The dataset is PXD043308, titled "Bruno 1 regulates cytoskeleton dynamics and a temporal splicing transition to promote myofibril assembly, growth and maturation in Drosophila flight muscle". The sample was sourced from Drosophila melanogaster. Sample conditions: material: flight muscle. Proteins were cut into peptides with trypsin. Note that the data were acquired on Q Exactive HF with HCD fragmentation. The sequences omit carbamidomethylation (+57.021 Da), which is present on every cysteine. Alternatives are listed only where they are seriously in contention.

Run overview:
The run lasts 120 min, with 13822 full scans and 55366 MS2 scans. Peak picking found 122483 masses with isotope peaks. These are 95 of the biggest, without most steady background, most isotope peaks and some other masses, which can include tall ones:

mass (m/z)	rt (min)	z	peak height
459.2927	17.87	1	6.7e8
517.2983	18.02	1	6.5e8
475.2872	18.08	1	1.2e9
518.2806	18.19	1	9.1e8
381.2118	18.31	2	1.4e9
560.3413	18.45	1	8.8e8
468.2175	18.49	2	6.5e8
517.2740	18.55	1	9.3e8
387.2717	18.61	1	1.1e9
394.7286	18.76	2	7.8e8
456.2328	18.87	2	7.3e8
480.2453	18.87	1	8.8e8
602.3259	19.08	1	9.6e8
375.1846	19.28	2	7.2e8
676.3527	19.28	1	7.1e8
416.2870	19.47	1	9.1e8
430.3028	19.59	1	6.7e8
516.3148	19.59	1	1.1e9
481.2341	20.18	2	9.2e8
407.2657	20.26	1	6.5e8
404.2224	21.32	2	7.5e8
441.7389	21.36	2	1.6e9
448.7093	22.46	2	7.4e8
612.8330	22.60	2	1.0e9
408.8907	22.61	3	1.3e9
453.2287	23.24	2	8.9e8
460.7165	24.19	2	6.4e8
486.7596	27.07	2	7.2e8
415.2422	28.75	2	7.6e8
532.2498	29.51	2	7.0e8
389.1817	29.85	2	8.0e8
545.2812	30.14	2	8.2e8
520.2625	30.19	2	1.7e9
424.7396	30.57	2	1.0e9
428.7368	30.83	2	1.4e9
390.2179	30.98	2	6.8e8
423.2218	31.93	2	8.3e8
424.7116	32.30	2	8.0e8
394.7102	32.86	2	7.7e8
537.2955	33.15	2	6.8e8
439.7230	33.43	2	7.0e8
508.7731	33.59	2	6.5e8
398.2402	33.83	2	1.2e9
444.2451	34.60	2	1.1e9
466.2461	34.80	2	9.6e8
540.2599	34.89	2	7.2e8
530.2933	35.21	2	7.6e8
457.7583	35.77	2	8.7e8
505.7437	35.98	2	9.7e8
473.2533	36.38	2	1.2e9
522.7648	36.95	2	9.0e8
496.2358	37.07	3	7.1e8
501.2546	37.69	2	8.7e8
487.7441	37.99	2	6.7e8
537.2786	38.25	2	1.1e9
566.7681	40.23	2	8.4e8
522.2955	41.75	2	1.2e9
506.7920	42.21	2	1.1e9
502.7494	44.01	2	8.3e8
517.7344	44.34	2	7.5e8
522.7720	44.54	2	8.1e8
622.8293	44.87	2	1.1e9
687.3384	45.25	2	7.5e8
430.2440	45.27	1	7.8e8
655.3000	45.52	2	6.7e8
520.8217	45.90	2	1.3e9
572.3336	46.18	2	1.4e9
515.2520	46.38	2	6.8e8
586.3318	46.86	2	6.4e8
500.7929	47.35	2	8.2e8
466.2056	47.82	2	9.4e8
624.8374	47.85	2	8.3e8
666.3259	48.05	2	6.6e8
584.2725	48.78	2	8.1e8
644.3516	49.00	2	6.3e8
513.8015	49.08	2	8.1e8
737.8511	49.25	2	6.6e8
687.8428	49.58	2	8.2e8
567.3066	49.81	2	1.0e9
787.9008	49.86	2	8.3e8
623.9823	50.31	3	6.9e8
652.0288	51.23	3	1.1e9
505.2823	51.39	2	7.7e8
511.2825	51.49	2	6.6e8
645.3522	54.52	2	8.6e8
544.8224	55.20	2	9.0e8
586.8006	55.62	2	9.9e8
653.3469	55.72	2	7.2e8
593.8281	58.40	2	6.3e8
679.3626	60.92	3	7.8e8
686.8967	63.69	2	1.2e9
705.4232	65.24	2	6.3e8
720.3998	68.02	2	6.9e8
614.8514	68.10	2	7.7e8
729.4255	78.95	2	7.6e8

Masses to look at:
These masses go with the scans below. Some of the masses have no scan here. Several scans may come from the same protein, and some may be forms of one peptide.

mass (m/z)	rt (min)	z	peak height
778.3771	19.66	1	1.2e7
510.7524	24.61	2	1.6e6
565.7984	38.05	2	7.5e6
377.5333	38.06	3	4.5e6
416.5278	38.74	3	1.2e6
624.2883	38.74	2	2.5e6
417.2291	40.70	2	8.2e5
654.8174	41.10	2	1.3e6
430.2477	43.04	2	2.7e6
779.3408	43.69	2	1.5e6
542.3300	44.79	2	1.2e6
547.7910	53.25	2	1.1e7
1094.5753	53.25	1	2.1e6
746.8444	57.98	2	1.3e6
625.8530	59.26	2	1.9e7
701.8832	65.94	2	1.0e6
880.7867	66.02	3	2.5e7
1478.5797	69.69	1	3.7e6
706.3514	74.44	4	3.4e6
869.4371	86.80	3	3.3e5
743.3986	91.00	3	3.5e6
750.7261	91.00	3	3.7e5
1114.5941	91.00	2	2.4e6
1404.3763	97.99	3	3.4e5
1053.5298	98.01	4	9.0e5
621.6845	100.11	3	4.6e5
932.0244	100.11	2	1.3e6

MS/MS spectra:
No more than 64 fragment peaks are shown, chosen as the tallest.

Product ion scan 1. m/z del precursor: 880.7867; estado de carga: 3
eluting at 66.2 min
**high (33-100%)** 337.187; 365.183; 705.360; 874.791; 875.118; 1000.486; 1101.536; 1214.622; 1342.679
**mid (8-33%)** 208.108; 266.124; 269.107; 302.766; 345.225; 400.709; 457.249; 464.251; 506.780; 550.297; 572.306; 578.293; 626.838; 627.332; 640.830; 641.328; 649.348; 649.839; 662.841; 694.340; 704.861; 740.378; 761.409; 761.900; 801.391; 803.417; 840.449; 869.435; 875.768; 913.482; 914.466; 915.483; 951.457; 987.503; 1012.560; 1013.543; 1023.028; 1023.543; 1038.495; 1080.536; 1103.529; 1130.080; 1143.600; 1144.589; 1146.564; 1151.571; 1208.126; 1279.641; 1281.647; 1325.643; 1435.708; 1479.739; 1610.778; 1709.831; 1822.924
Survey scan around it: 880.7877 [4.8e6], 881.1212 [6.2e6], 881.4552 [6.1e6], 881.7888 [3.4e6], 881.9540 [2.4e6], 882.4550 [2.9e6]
Matched peaks: none
Interpretation: none found

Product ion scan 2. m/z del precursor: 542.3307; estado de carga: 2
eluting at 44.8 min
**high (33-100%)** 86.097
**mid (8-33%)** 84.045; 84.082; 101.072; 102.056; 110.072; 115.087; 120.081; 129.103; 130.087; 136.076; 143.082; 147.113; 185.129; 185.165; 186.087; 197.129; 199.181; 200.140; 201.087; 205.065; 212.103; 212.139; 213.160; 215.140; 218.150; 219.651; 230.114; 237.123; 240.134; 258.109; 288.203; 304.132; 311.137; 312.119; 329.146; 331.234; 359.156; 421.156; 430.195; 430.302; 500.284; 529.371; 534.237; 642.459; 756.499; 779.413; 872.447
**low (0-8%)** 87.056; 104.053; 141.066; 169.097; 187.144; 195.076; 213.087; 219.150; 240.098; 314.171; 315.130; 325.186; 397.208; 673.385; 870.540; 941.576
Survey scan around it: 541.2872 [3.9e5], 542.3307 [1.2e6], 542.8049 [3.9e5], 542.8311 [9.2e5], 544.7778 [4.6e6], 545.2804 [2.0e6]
Matched peaks: imm K-NH3 (84.082); imm L/I (86.097); imm N (87.056); a2 (115.087); y1-H2O (129.103); y1-NH3 (130.087); b2 (143.082); y1 (147.113); y2-H2O (200.140); y2 (218.150); b4-NH3 (311.137); y3 (331.234); y4 (430.302); y5 (529.371); y6 (642.459); y7 (756.499); y8 (870.540); y9 (941.576)
Interpretation: AAANNLVVLAK
Certainty: 0.99
Next best: none
Source protein: SD10334p (unc-45, Q960B1)

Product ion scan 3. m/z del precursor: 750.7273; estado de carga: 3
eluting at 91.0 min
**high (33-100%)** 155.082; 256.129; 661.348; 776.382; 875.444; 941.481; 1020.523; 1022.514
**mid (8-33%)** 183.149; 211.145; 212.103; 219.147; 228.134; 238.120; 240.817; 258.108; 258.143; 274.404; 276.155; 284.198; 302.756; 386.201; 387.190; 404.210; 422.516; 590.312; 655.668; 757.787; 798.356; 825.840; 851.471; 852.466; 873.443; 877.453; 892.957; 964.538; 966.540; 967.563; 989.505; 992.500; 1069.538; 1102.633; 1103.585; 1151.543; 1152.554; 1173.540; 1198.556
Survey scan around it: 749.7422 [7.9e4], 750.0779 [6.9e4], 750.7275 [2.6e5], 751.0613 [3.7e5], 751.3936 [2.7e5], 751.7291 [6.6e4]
Matched peaks: int PG (155.082); a2 (183.149); b2 (211.145); int LN (228.134); int PGT-H2O (238.120); int PGT (256.129); int QE (258.108); y2-H2O (258.143); y2 (276.155); y3-H2O (386.201); y3-NH3 (387.190); y3 (404.210); y5 (590.312); y6 (661.348); y7 (776.382); b9 (851.471); y8 (875.444); y16(2+) (892.957); y17(2+) (941.481); b10 (964.538); y19(2+) (1020.523); y9 (1022.514); y10 (1173.540)
Interpretation: IPGTPSLNALIEFVDASVQEK, carrying a sodium ion in place of a proton (+21.982 Da) at an undetermined site
Certainty: 0.90
Next best: none
Source protein: Small ribosomal subunit protein mS39 (Ptcd3, A1Z9A8)

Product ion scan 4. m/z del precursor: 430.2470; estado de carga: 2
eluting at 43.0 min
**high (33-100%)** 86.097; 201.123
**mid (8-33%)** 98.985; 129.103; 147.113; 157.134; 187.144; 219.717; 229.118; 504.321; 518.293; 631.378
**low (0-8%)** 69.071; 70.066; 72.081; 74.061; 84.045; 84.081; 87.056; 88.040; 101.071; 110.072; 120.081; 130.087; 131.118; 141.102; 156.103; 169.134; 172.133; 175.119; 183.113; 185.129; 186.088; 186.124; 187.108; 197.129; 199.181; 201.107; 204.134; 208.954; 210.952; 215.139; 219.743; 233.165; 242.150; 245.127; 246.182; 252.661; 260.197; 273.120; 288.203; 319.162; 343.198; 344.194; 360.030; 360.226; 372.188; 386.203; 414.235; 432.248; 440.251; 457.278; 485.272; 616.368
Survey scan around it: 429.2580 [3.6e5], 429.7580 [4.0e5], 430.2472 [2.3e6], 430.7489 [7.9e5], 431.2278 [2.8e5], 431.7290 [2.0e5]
Matched peaks: imm V (72.081); imm K-NH3 (84.081); imm L/I (86.097); imm N (87.056); a1 (88.040); y1-H2O (129.103); y1-NH3 (130.087); y1 (147.113); int AN (186.088); a2 (201.123); b2 (229.118); y2 (246.182); int SAN (273.120); y3-NH3 (343.198); y3 (360.226); int SANV (372.188); int LSAN (386.203); y4-NH3 (414.235); y5 (518.293); y6 (631.378)
Interpretation: DLLSANVK
Certainty: 0.95
Next best: none
Source protein: Malate dehydrogenase (Mdh1, Q9VKX2)

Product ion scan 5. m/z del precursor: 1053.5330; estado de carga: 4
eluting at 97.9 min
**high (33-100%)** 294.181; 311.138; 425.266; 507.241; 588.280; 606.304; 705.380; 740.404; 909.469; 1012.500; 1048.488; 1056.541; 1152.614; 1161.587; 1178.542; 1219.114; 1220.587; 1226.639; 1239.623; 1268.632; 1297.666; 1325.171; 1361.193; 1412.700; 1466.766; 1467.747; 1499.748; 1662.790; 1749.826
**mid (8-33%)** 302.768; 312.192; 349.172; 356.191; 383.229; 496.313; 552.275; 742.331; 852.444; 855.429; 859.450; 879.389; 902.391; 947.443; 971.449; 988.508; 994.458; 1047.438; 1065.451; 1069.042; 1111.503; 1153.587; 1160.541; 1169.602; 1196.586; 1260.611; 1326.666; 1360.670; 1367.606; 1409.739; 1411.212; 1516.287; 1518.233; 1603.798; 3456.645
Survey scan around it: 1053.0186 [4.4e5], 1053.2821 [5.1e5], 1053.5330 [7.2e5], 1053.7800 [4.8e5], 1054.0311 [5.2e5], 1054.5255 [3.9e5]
Matched peaks: int PLT-H2O (294.181); b2 (311.138); int PLT (312.192); int PLTA (383.229); y3 (425.266); int PLTAL (496.313); y13(2+) (705.380); y6 (740.404); y7 (855.429); b7 (902.391); y18(2+) (1012.500); b8-H2O (1047.438); b8 (1065.451); y19(2+) (1069.042); y10 (1152.614); b9-H2O (1160.541); y21(2+) (1161.587); b9 (1178.542); y22(2+) (1219.114); y11 (1239.623); y23(2+) (1268.632); y24(2+) (1325.171); y25(2+) (1360.670); y13 (1409.739); y26(2+) (1411.212); y14 (1466.766); y27(2+) (1467.747); y28(2+) (1516.287); y15 (1603.798)
Interpretation: YFTDLFDYLPLTALVDGQIFCLHGGLSPSIDSLDHIR via the M+2 peak
Certainty: 0.99
Next best: none
Source protein: Serine/threonine-protein phosphatase PP2A (mts, P23696)

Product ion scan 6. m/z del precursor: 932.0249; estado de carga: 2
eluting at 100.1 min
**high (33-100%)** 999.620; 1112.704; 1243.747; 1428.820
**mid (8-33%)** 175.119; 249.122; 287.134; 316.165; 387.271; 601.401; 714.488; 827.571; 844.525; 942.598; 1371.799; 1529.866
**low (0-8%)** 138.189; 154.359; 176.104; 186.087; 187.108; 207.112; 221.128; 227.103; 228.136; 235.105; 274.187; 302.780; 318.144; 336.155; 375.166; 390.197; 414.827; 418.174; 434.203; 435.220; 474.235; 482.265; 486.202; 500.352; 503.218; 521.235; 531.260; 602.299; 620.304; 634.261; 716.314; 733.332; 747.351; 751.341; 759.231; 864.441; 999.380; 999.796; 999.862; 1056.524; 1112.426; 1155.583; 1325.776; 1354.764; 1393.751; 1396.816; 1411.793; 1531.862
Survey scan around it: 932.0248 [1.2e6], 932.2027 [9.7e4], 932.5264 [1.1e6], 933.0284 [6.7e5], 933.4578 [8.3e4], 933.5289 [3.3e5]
Matched peaks: y1 (175.119); int GQ (186.087); b2 (187.108); int SF-CO (207.112); int FT-CO (221.128); int SF (235.105); int FT (249.122); y2 (274.187); int TGQ (287.134); b3-H2O (316.165); int SFT-H2O (318.144); int SFT (336.155); y3 (387.271); int TGQM (418.174); int FTGQ (434.203); b4 (435.220); b5-H2O (474.235); y4 (500.352); y5 (601.401); b6-H2O (602.299); b6 (620.304); y6 (714.488); b7-H2O (733.332); b7 (751.341); y7 (827.571); y8 (942.598); y9 (999.620); y10 (1112.704); y11 (1243.747); y12-NH3 (1354.764); y12 (1371.799); y13-NH3 (1411.793); y13 (1428.820); y14 (1529.866)
Interpretation: VSFTGQMLGDILTLLVR
Certainty: 0.99
Next best: none
Source protein: Small ribosomal subunit protein mS39 (Ptcd3, A1Z9A8)

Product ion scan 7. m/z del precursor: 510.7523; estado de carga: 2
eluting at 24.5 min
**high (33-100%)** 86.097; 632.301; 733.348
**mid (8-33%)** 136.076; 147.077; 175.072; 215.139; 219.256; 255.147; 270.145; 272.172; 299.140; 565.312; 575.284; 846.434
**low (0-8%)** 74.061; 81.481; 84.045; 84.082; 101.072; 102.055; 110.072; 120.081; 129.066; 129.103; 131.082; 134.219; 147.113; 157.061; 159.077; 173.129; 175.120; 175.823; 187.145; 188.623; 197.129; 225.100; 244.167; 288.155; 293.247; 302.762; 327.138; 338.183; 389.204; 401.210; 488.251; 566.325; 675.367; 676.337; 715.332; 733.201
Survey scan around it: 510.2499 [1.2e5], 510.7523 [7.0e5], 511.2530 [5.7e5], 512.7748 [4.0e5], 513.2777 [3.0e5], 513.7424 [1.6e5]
Matched peaks: imm T (74.061); imm E-H2O (84.045); imm L/I (86.097); imm E (102.055); int TG-CO (131.082); a2 (147.077); b2-H2O (157.061); int TG (159.077); b2 (175.072); y1 (175.120); int IT-CO (187.145); int IT-H2O (197.129); int IT (215.139); y2-NH3 (255.147); b3-H2O (270.145); y2 (272.172); b3 (288.155); b4 (389.204); y3 (401.210); y4 (488.251); y5 (575.284); y6 (632.301); y7-H2O (715.332); y7 (733.348); y8 (846.434)
Interpretation: SSITGSSEPR
Certainty: 0.99
Next best: none
Source protein: Mitoferrin (mfrn, Q9VAY3)

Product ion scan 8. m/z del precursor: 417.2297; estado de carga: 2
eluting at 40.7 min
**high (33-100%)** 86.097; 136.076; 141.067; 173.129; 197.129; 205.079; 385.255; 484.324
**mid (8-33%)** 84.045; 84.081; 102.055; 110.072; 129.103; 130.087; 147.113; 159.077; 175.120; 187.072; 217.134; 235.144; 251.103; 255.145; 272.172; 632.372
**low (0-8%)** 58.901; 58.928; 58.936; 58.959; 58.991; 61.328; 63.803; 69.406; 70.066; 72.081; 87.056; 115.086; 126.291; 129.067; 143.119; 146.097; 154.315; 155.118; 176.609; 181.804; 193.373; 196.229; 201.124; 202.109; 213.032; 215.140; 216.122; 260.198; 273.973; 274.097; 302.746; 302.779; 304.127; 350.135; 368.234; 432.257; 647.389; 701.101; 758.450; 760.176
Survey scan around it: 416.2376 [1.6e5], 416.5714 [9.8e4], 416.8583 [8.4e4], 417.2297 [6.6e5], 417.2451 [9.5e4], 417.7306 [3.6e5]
Matched peaks: imm P (70.066); imm V (72.081); imm L/I (86.097); imm Y (136.076); a2 (159.077); y1 (175.120); b2 (187.072); y2-NH3 (255.145); y2 (272.172); b3 (350.135); y3-NH3 (368.234); y3 (385.255); y4 (484.324); y5 (647.389)
Interpretation: ADYVLPR
Certainty: 0.99
Next best: none
Source protein: Mitoferrin (mfrn, Q9VAY3)

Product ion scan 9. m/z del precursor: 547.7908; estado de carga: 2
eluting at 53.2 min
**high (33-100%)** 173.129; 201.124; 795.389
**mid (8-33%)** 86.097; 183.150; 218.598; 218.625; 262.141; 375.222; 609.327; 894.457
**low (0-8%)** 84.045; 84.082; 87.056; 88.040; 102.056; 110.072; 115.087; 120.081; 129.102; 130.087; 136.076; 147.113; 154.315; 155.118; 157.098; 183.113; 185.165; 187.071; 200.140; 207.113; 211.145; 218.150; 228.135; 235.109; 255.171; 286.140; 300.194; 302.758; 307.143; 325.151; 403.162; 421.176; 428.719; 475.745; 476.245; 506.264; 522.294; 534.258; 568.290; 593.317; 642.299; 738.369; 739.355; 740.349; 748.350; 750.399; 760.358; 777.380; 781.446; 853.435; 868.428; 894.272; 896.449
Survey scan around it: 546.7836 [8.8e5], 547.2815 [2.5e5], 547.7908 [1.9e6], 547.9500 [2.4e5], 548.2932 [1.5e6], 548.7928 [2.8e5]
Matched peaks: imm E-H2O (84.045); imm K-NH3 (84.082); imm L/I (86.097); imm D (88.040); imm E (102.056); imm F (120.081); y1-H2O (129.102); y1-NH3 (130.087); y1 (147.113); int VG (157.098); a2 (173.129); b2-H2O (183.113); int GE (187.071); b2 (201.124); int SF-CO (207.113); int SF (235.109); y2 (262.141); int VGE (286.140); b3 (300.194); y3 (375.222); int GESF (421.176); y4 (522.294); y5 (609.327); y6 (738.369); y7-H2O (777.380); y7 (795.389); y8 (894.457)
Interpretation: SLVGESFLDK
Certainty: 0.99
Next best: none
Source protein: Small ribosomal subunit protein mS39 (Ptcd3, A1Z9A8)

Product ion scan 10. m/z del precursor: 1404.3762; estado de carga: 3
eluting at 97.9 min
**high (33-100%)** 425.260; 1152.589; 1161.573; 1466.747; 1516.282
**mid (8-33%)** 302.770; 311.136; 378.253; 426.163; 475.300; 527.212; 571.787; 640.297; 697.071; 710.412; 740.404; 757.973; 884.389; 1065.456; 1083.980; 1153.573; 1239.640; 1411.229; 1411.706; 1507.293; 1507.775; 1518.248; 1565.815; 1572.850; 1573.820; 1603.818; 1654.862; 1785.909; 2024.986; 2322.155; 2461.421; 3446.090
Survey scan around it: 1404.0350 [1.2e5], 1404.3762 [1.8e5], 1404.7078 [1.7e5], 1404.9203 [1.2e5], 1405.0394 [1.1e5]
Matched peaks: b2 (311.136); y3 (425.260); int FDY (426.163); b4 (527.212); b5 (640.297); y6 (740.404); b7-H2O (884.389); b8 (1065.456); y10 (1152.589); y21(2+) (1161.573); y11 (1239.640); y26(2+) (1411.229); y14 (1466.747); y28-H2O(2+) (1507.293); y28-NH3(2+) (1507.775); y28(2+) (1516.282); y29(2+) (1572.850); y15 (1603.818); y21 (2322.155)
Interpretation: YFTDLFDYLPLTALVDGQIFCLHGGLSPSIDSLDHIR via the M+2 peak
Certainty: 0.90
Next best: none
Source protein: Serine/threonine-protein phosphatase PP2A (mts, P23696)

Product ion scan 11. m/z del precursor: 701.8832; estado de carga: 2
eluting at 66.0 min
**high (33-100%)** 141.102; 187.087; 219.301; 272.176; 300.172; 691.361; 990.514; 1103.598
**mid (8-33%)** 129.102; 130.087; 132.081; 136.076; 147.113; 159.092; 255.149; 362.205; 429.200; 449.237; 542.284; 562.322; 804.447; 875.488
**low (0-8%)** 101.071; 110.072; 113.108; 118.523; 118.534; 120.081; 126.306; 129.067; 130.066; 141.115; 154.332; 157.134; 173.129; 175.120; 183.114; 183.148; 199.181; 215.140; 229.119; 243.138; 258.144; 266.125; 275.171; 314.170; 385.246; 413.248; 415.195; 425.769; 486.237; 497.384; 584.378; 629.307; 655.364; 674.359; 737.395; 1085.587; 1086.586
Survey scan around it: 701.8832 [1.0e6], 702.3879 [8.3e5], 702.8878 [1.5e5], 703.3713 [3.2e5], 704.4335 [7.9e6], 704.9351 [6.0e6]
Matched peaks: imm Q (101.071); y1-H2O (129.102); y1-NH3 (130.087); y1 (147.113); imm W (159.092); int LD (229.119); y2-NH3 (258.144); a2 (272.176); y2 (275.171); b2 (300.172); int AIE (314.170); y3 (362.205); int DAIE (429.200); y4 (449.237); int WLDA (486.237); y5 (562.322); y6 (691.361); y7 (804.447); y8 (875.488); y9 (990.514); y10-H2O (1085.587); y10 (1103.598)
Interpretation: LWLDAIELSSQK
Certainty: 0.99
Next best: none
Source protein: Protein THEM6 (CG4666, Q9W440)

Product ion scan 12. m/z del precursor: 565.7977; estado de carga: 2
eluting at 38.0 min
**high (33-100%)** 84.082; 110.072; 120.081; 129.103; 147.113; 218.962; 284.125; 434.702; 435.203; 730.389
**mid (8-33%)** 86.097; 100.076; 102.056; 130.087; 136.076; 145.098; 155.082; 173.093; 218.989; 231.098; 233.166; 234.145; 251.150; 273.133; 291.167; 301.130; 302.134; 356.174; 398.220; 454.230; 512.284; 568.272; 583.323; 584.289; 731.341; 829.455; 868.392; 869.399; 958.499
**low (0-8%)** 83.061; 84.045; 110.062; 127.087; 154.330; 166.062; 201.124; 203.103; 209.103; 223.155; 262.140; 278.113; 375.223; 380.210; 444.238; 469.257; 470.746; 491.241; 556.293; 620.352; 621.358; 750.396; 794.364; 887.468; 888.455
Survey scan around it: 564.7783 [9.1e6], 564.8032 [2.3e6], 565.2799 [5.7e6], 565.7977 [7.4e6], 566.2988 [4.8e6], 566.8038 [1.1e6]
Matched peaks: imm E-H2O (84.045); imm K-NH3 (84.082); imm L/I (86.097); imm E (102.056); imm H (110.072); imm F (120.081); y1-H2O (129.103); y1-NH3 (130.087); a2 (145.098); y1 (147.113); b2-H2O (155.082); b2 (173.093); int TE-CO (203.103); int AH (209.103); int HI-CO (223.155); int TE (231.098); int HI (251.150); y2 (262.140); b3-H2O (284.125); b3 (302.134); int FAH (356.174); y3 (375.223); int FAHI (469.257); y8-H2O(2+) (470.746); y4 (512.284); y5 (583.323); y6 (730.389); y7 (829.455); y8 (958.499)
Interpretation: ATEVFAHIDK
Certainty: 0.99
Next best: none
Source protein: Small ribosomal subunit protein mS39 (Ptcd3, A1Z9A8)
Another precursor seems to contribute: FLHYNYGSK, charge 2, m/z 564.78; its peaks: y2 (234.145); y3 (291.167); b3 (398.220); y4 (454.230); y5 (568.272); y6 (731.341); y7 (868.392)

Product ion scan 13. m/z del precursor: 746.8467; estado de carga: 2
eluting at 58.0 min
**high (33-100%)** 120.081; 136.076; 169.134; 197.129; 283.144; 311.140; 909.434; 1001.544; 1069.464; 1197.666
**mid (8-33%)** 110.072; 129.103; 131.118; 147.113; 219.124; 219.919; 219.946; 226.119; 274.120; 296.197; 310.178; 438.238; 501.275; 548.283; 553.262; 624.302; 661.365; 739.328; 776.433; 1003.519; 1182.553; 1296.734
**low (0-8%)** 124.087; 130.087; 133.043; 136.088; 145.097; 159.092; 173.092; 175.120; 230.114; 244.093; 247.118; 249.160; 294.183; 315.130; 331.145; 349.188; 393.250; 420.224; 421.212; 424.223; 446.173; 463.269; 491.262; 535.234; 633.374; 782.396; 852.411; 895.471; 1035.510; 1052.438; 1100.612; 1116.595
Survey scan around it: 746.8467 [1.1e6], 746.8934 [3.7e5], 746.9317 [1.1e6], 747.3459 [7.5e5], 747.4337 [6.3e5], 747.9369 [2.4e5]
Matched peaks: imm F (120.081); y1-H2O (129.103); y1-NH3 (130.087); imm C(cam) (133.043); imm Y (136.076); y1 (147.113); int DQ (244.093); int LC (274.120); a2 (283.144); y2 (310.178); b2 (311.140); int ADQ (315.130); int LCG (331.145); y3-H2O (420.224); y3-NH3 (421.212); b3 (424.223); y3 (438.238); int CGLD (446.173); y9(2+) (535.234); y4 (553.262); y5 (624.302); y6 (739.328); y7 (852.411); y8 (909.434); y9-NH3 (1052.438); y9 (1069.464); y10 (1182.553)
Interpretation: FYLCGLDADQYK
Certainty: 0.99
Next best: none
Source protein: Mitoferrin (mfrn, Q9VAY3)
Another precursor seems to contribute: VPVPVPQPYEVIR, charge 2, m/z 746.93; its peaks: y1 (175.120); b2 (197.129); b3 (296.197); b4 (393.250); y6 (776.433); y8 (1001.544); y9 (1100.612); y10 (1197.666); y11 (1296.734)

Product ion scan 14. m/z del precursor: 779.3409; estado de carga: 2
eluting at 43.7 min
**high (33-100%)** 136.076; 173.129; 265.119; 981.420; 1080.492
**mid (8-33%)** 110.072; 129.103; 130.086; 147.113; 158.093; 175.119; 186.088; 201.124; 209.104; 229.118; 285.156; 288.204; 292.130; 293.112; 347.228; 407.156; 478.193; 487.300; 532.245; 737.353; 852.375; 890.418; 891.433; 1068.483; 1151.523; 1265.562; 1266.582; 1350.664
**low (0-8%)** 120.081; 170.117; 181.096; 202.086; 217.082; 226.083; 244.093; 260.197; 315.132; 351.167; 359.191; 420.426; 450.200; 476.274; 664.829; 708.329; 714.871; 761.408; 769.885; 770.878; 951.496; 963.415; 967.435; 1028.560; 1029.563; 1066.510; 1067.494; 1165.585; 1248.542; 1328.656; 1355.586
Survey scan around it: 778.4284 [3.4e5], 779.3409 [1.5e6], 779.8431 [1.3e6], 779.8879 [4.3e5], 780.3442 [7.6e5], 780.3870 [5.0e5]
Matched peaks: y1-H2O (129.103); y1-NH3 (130.086); imm Y (136.076); y1 (147.113); int NA-CO (158.093); int SL-CO (173.129); int NA (186.088); int SL (201.124); int ES (217.082); int EN-H2O (226.083); int VE (229.118); int EN (244.093); y2 (260.197); a2 (265.119); int NAV (285.156); b2 (293.112); int ENA (315.132); y3 (347.228); b3 (407.156); a4 (450.200); y4 (476.274); b4 (478.193); y6 (737.353); y7 (852.375); y8-H2O (963.415); y8 (981.420); y9 (1080.492); y10 (1151.523); y11-NH3 (1248.542); y11 (1265.562)
Interpretation: YENAVEDCTESLK
Certainty: 0.99
Next best: none
Source protein: SD10334p (unc-45, Q960B1)

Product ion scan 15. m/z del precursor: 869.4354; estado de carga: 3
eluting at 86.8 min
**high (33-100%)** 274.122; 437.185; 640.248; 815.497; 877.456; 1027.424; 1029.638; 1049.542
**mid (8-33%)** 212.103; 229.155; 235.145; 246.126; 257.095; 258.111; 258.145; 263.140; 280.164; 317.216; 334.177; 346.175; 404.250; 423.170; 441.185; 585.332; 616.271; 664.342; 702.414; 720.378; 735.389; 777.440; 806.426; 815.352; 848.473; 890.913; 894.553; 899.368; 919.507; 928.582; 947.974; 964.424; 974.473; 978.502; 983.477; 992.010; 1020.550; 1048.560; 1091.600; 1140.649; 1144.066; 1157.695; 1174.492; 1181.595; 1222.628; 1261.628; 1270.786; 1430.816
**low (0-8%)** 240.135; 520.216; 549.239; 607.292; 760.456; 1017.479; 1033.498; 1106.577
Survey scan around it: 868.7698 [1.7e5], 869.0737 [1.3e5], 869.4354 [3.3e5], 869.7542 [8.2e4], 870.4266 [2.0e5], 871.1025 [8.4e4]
Matched peaks: int LSG-H2O (240.135); int LSG (258.145); y3 (317.216); y4 (404.250); b8-H2O(2+) (441.185); b5 (640.248); y7 (702.414); y8 (815.497); b8 (899.368); y9 (928.582); b9 (1027.424); y10 (1029.638); y11 (1157.695); b10 (1174.492); y13 (1430.816)
Interpretation: HENCVSTAQFCLQTILNALSGLK via the M+2 peak
Certainty: 0.99
Next best: none
Source protein: SD10334p (unc-45, Q960B1)

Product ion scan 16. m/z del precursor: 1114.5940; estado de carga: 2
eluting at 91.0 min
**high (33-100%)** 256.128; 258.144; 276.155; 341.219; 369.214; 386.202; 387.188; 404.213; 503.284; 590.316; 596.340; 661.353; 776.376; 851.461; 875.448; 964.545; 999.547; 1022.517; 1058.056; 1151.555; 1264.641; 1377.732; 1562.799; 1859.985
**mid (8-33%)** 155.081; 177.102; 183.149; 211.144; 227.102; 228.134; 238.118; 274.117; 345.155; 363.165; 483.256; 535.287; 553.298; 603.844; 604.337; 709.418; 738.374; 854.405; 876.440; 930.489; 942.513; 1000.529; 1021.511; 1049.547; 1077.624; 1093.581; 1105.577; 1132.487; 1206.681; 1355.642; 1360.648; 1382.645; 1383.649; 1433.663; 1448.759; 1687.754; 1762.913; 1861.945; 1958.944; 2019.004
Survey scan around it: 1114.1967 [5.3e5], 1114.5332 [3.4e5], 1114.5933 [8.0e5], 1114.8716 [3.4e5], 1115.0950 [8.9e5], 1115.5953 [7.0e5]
Against scan 3, the neutral mass is about 21.99 Da lighter. Shared peaks include that scan's b10, y2, y3, y5, y6, y7, y8 and y9. Moved by the same mass, divided by the ion's charge: scan 3's y10 to 1151.555, y17(2+) to 930.489.
Matched peaks: int PG (155.081); a2 (183.149); b2 (211.144); int LN (228.134); int PGT-H2O (238.118); int PGT (256.128); y2-H2O (258.144); y2 (276.155); a4 (341.219); b4 (369.214); y3-H2O (386.202); y3-NH3 (387.188); y3 (404.213); int PSLNA (483.256); y4 (503.284); b6-H2O (535.287); b6 (553.298); y5 (590.316); int PSLNAL (596.340); y6 (661.353); y7 (776.376); b9 (851.461); y8 (875.448); y17(2+) (930.489); b10 (964.545); y19-H2O(2+) (1000.529); y9 (1022.517); y20-NH3(2+) (1049.547); y20(2+) (1058.056); b11 (1077.624); precursor-H2O(2+) (1105.577); y10 (1151.555); b12 (1206.681); y11 (1264.641); y12 (1377.732); y13 (1448.759); y14 (1562.799); y16 (1762.913); y17 (1859.985)
Interpretation: IPGTPSLNALIEFVDASVQEK
Certainty: 0.99
Next best: none
Source protein: Small ribosomal subunit protein mS39 (Ptcd3, A1Z9A8)

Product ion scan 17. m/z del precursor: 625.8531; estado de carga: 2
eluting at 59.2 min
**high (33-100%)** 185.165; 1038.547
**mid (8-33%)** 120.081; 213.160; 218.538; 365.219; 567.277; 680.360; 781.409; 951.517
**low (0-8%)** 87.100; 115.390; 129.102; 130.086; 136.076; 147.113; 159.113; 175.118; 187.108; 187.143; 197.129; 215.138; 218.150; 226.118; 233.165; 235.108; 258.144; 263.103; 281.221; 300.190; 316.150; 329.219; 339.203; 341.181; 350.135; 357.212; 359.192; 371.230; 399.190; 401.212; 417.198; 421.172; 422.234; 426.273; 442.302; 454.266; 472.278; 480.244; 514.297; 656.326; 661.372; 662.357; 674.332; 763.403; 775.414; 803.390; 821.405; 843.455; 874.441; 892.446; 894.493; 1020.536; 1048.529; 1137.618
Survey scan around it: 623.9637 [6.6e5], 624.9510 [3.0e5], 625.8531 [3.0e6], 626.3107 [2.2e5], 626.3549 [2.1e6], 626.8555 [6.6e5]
Matched peaks: imm F (120.081); y1-H2O (129.102); y1-NH3 (130.086); y1 (147.113); int VS-CO (159.113); a2 (185.165); int VS (187.108); int LT-CO (187.143); int LT-H2O (197.129); b2 (213.160); int LT (215.138); y2 (218.150); int DF-CO (235.108); int SGL (258.144); int DF (263.103); b3 (300.190); int LSD (316.150); a4 (329.219); b4-H2O (339.203); int SDF (350.135); b4 (357.212); int SGLT (359.192); y3 (365.219); int TLSD (417.198); int SDFA (421.172); y4 (480.244); y5 (567.277); y6-H2O (662.357); y6 (680.360); y7-H2O (763.403); y7 (781.409); y8 (894.493); y9 (951.517); y10-H2O (1020.536); y10 (1038.547); y11 (1137.618)
Interpretation: IVSGLTLSDFAK
Certainty: 0.99
Next best: none
Source protein: Malate dehydrogenase (Mdh1, Q9VKX2)

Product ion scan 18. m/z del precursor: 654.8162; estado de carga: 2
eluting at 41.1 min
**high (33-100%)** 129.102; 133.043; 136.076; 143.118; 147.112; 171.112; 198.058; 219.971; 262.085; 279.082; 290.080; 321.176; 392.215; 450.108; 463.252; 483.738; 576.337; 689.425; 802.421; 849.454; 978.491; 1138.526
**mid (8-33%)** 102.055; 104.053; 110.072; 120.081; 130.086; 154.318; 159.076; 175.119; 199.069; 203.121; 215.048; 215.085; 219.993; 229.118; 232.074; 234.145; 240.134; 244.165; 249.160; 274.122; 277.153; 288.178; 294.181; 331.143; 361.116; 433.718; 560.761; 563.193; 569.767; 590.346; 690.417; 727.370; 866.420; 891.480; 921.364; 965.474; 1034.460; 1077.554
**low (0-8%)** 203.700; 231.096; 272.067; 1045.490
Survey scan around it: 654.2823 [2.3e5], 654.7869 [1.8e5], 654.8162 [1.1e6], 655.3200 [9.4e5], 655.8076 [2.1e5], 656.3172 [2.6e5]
Matched peaks: imm E (102.055); y1-H2O (129.102); y1-NH3 (130.086); imm C(cam) (133.043); a2 (143.118); y1 (147.112); int AS (159.076); b2 (171.112); int AC (232.074); y2 (234.145); int CE-CO (262.085); int CL (274.122); int CE (290.080); y3 (321.176); b3 (331.143); int ACE (361.116); y4 (392.215); int CEC (450.108); y5 (463.252); y10-H2O(2+) (560.761); int CECL (563.193); y10(2+) (569.767); y6 (576.337); y7 (689.425); y8 (849.454); y9 (978.491); y10 (1138.526)
Interpretation: VACECLIAASSK
Certainty: 0.99
Next best: none
Source protein: SD10334p (unc-45, Q960B1)

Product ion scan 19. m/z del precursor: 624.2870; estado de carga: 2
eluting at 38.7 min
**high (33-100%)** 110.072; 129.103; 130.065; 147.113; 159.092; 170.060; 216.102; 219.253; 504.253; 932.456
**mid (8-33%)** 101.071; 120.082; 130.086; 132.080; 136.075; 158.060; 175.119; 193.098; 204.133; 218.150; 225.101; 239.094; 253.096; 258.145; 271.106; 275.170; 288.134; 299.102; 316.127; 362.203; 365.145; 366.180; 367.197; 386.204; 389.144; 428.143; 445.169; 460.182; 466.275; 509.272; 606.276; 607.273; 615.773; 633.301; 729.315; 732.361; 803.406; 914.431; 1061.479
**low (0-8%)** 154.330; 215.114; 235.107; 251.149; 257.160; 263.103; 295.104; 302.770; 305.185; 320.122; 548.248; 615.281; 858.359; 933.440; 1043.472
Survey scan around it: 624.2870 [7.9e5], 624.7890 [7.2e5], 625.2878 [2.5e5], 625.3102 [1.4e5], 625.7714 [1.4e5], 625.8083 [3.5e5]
Matched peaks: imm H (110.072); y1-H2O (129.103); y1-NH3 (130.086); imm Y (136.075); y1 (147.113); imm W (159.092); y2 (204.133); a2 (288.134); b2 (316.127); y3 (367.197); b3 (445.169); y4 (504.253); b5 (615.281); precursor-NH3(2+) (615.773); y5 (633.301); y6 (732.361); y7 (803.406); y8-H2O (914.431); y8 (932.456); y9-H2O (1043.472); y9 (1061.479)
Interpretation: WEEAVEHYGK
Certainty: 0.99
Next best: none
Source protein: SD10334p (unc-45, Q960B1)

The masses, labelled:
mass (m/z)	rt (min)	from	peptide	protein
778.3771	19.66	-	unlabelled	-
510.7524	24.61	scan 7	SSITGSSEPR	mfrn
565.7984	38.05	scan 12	ATEVFAHIDK	Ptcd3
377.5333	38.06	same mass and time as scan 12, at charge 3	ATEVFAHIDK	Ptcd3
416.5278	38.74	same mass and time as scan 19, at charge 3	WEEAVEHYGK	unc-45
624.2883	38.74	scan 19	WEEAVEHYGK	unc-45
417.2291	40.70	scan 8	ADYVLPR	mfrn
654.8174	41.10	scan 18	VACECLIAASSK	unc-45
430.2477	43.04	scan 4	DLLSANVK	Mdh1
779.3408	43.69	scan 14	YENAVEDCTESLK	unc-45
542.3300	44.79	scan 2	AAANNLVVLAK	unc-45
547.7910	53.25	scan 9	SLVGESFLDK	Ptcd3
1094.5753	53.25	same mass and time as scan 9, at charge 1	SLVGESFLDK	Ptcd3
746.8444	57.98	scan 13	FYLCGLDADQYK	mfrn
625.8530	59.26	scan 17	IVSGLTLSDFAK	Mdh1
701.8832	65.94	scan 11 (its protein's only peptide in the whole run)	LWLDAIELSSQK	CG4666 (rests on one peptide)
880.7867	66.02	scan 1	unlabelled	-
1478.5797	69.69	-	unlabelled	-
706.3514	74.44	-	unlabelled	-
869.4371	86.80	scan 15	HENCVSTAQFCLQTILNALSGLK via the M+2 peak	unc-45
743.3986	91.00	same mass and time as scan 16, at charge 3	IPGTPSLNALIEFVDASVQEK	Ptcd3
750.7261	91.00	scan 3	IPGTPSLNALIEFVDASVQEK with a sodium ion in place of a proton (+21.982 Da); the site is not settled	Ptcd3
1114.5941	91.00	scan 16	IPGTPSLNALIEFVDASVQEK	Ptcd3
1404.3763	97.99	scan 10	YFTDLFDYLPLTALVDGQIFCLHGGLSPSIDSLDHIR via the M+2 peak	mts
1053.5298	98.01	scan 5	YFTDLFDYLPLTALVDGQIFCLHGGLSPSIDSLDHIR via the M+2 peak	mts
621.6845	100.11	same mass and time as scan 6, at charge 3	VSFTGQMLGDILTLLVR	Ptcd3
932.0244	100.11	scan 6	VSFTGQMLGDILTLLVR	Ptcd3

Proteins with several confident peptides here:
- Scans 2, 14, 15, 18 and 19: 5 peptides of SD10334p (unc-45, Q960B1). These scans cover residues 29-38, 66-78, 164-174, 242-264 and 446-457 of its 947 residues.
- Scans 3, 6, 9, 12 and 16: 4 peptides of Small ribosomal subunit protein mS39 (Ptcd3, A1Z9A8). These scans cover residues 544-560, 567-576, 581-601 and 643-652 of its 652 residues.
- Scans 4 and 17: 2 peptides of Malate dehydrogenase (Mdh1, Q9VKX2). These scans cover residues 100-107 and 298-309 of its 337 residues.
- Scans 7, 8 and 13: 3 peptides of Mitoferrin (mfrn, Q9VAY3). These scans cover residues 280-301 and 303-309 of its 379 residues.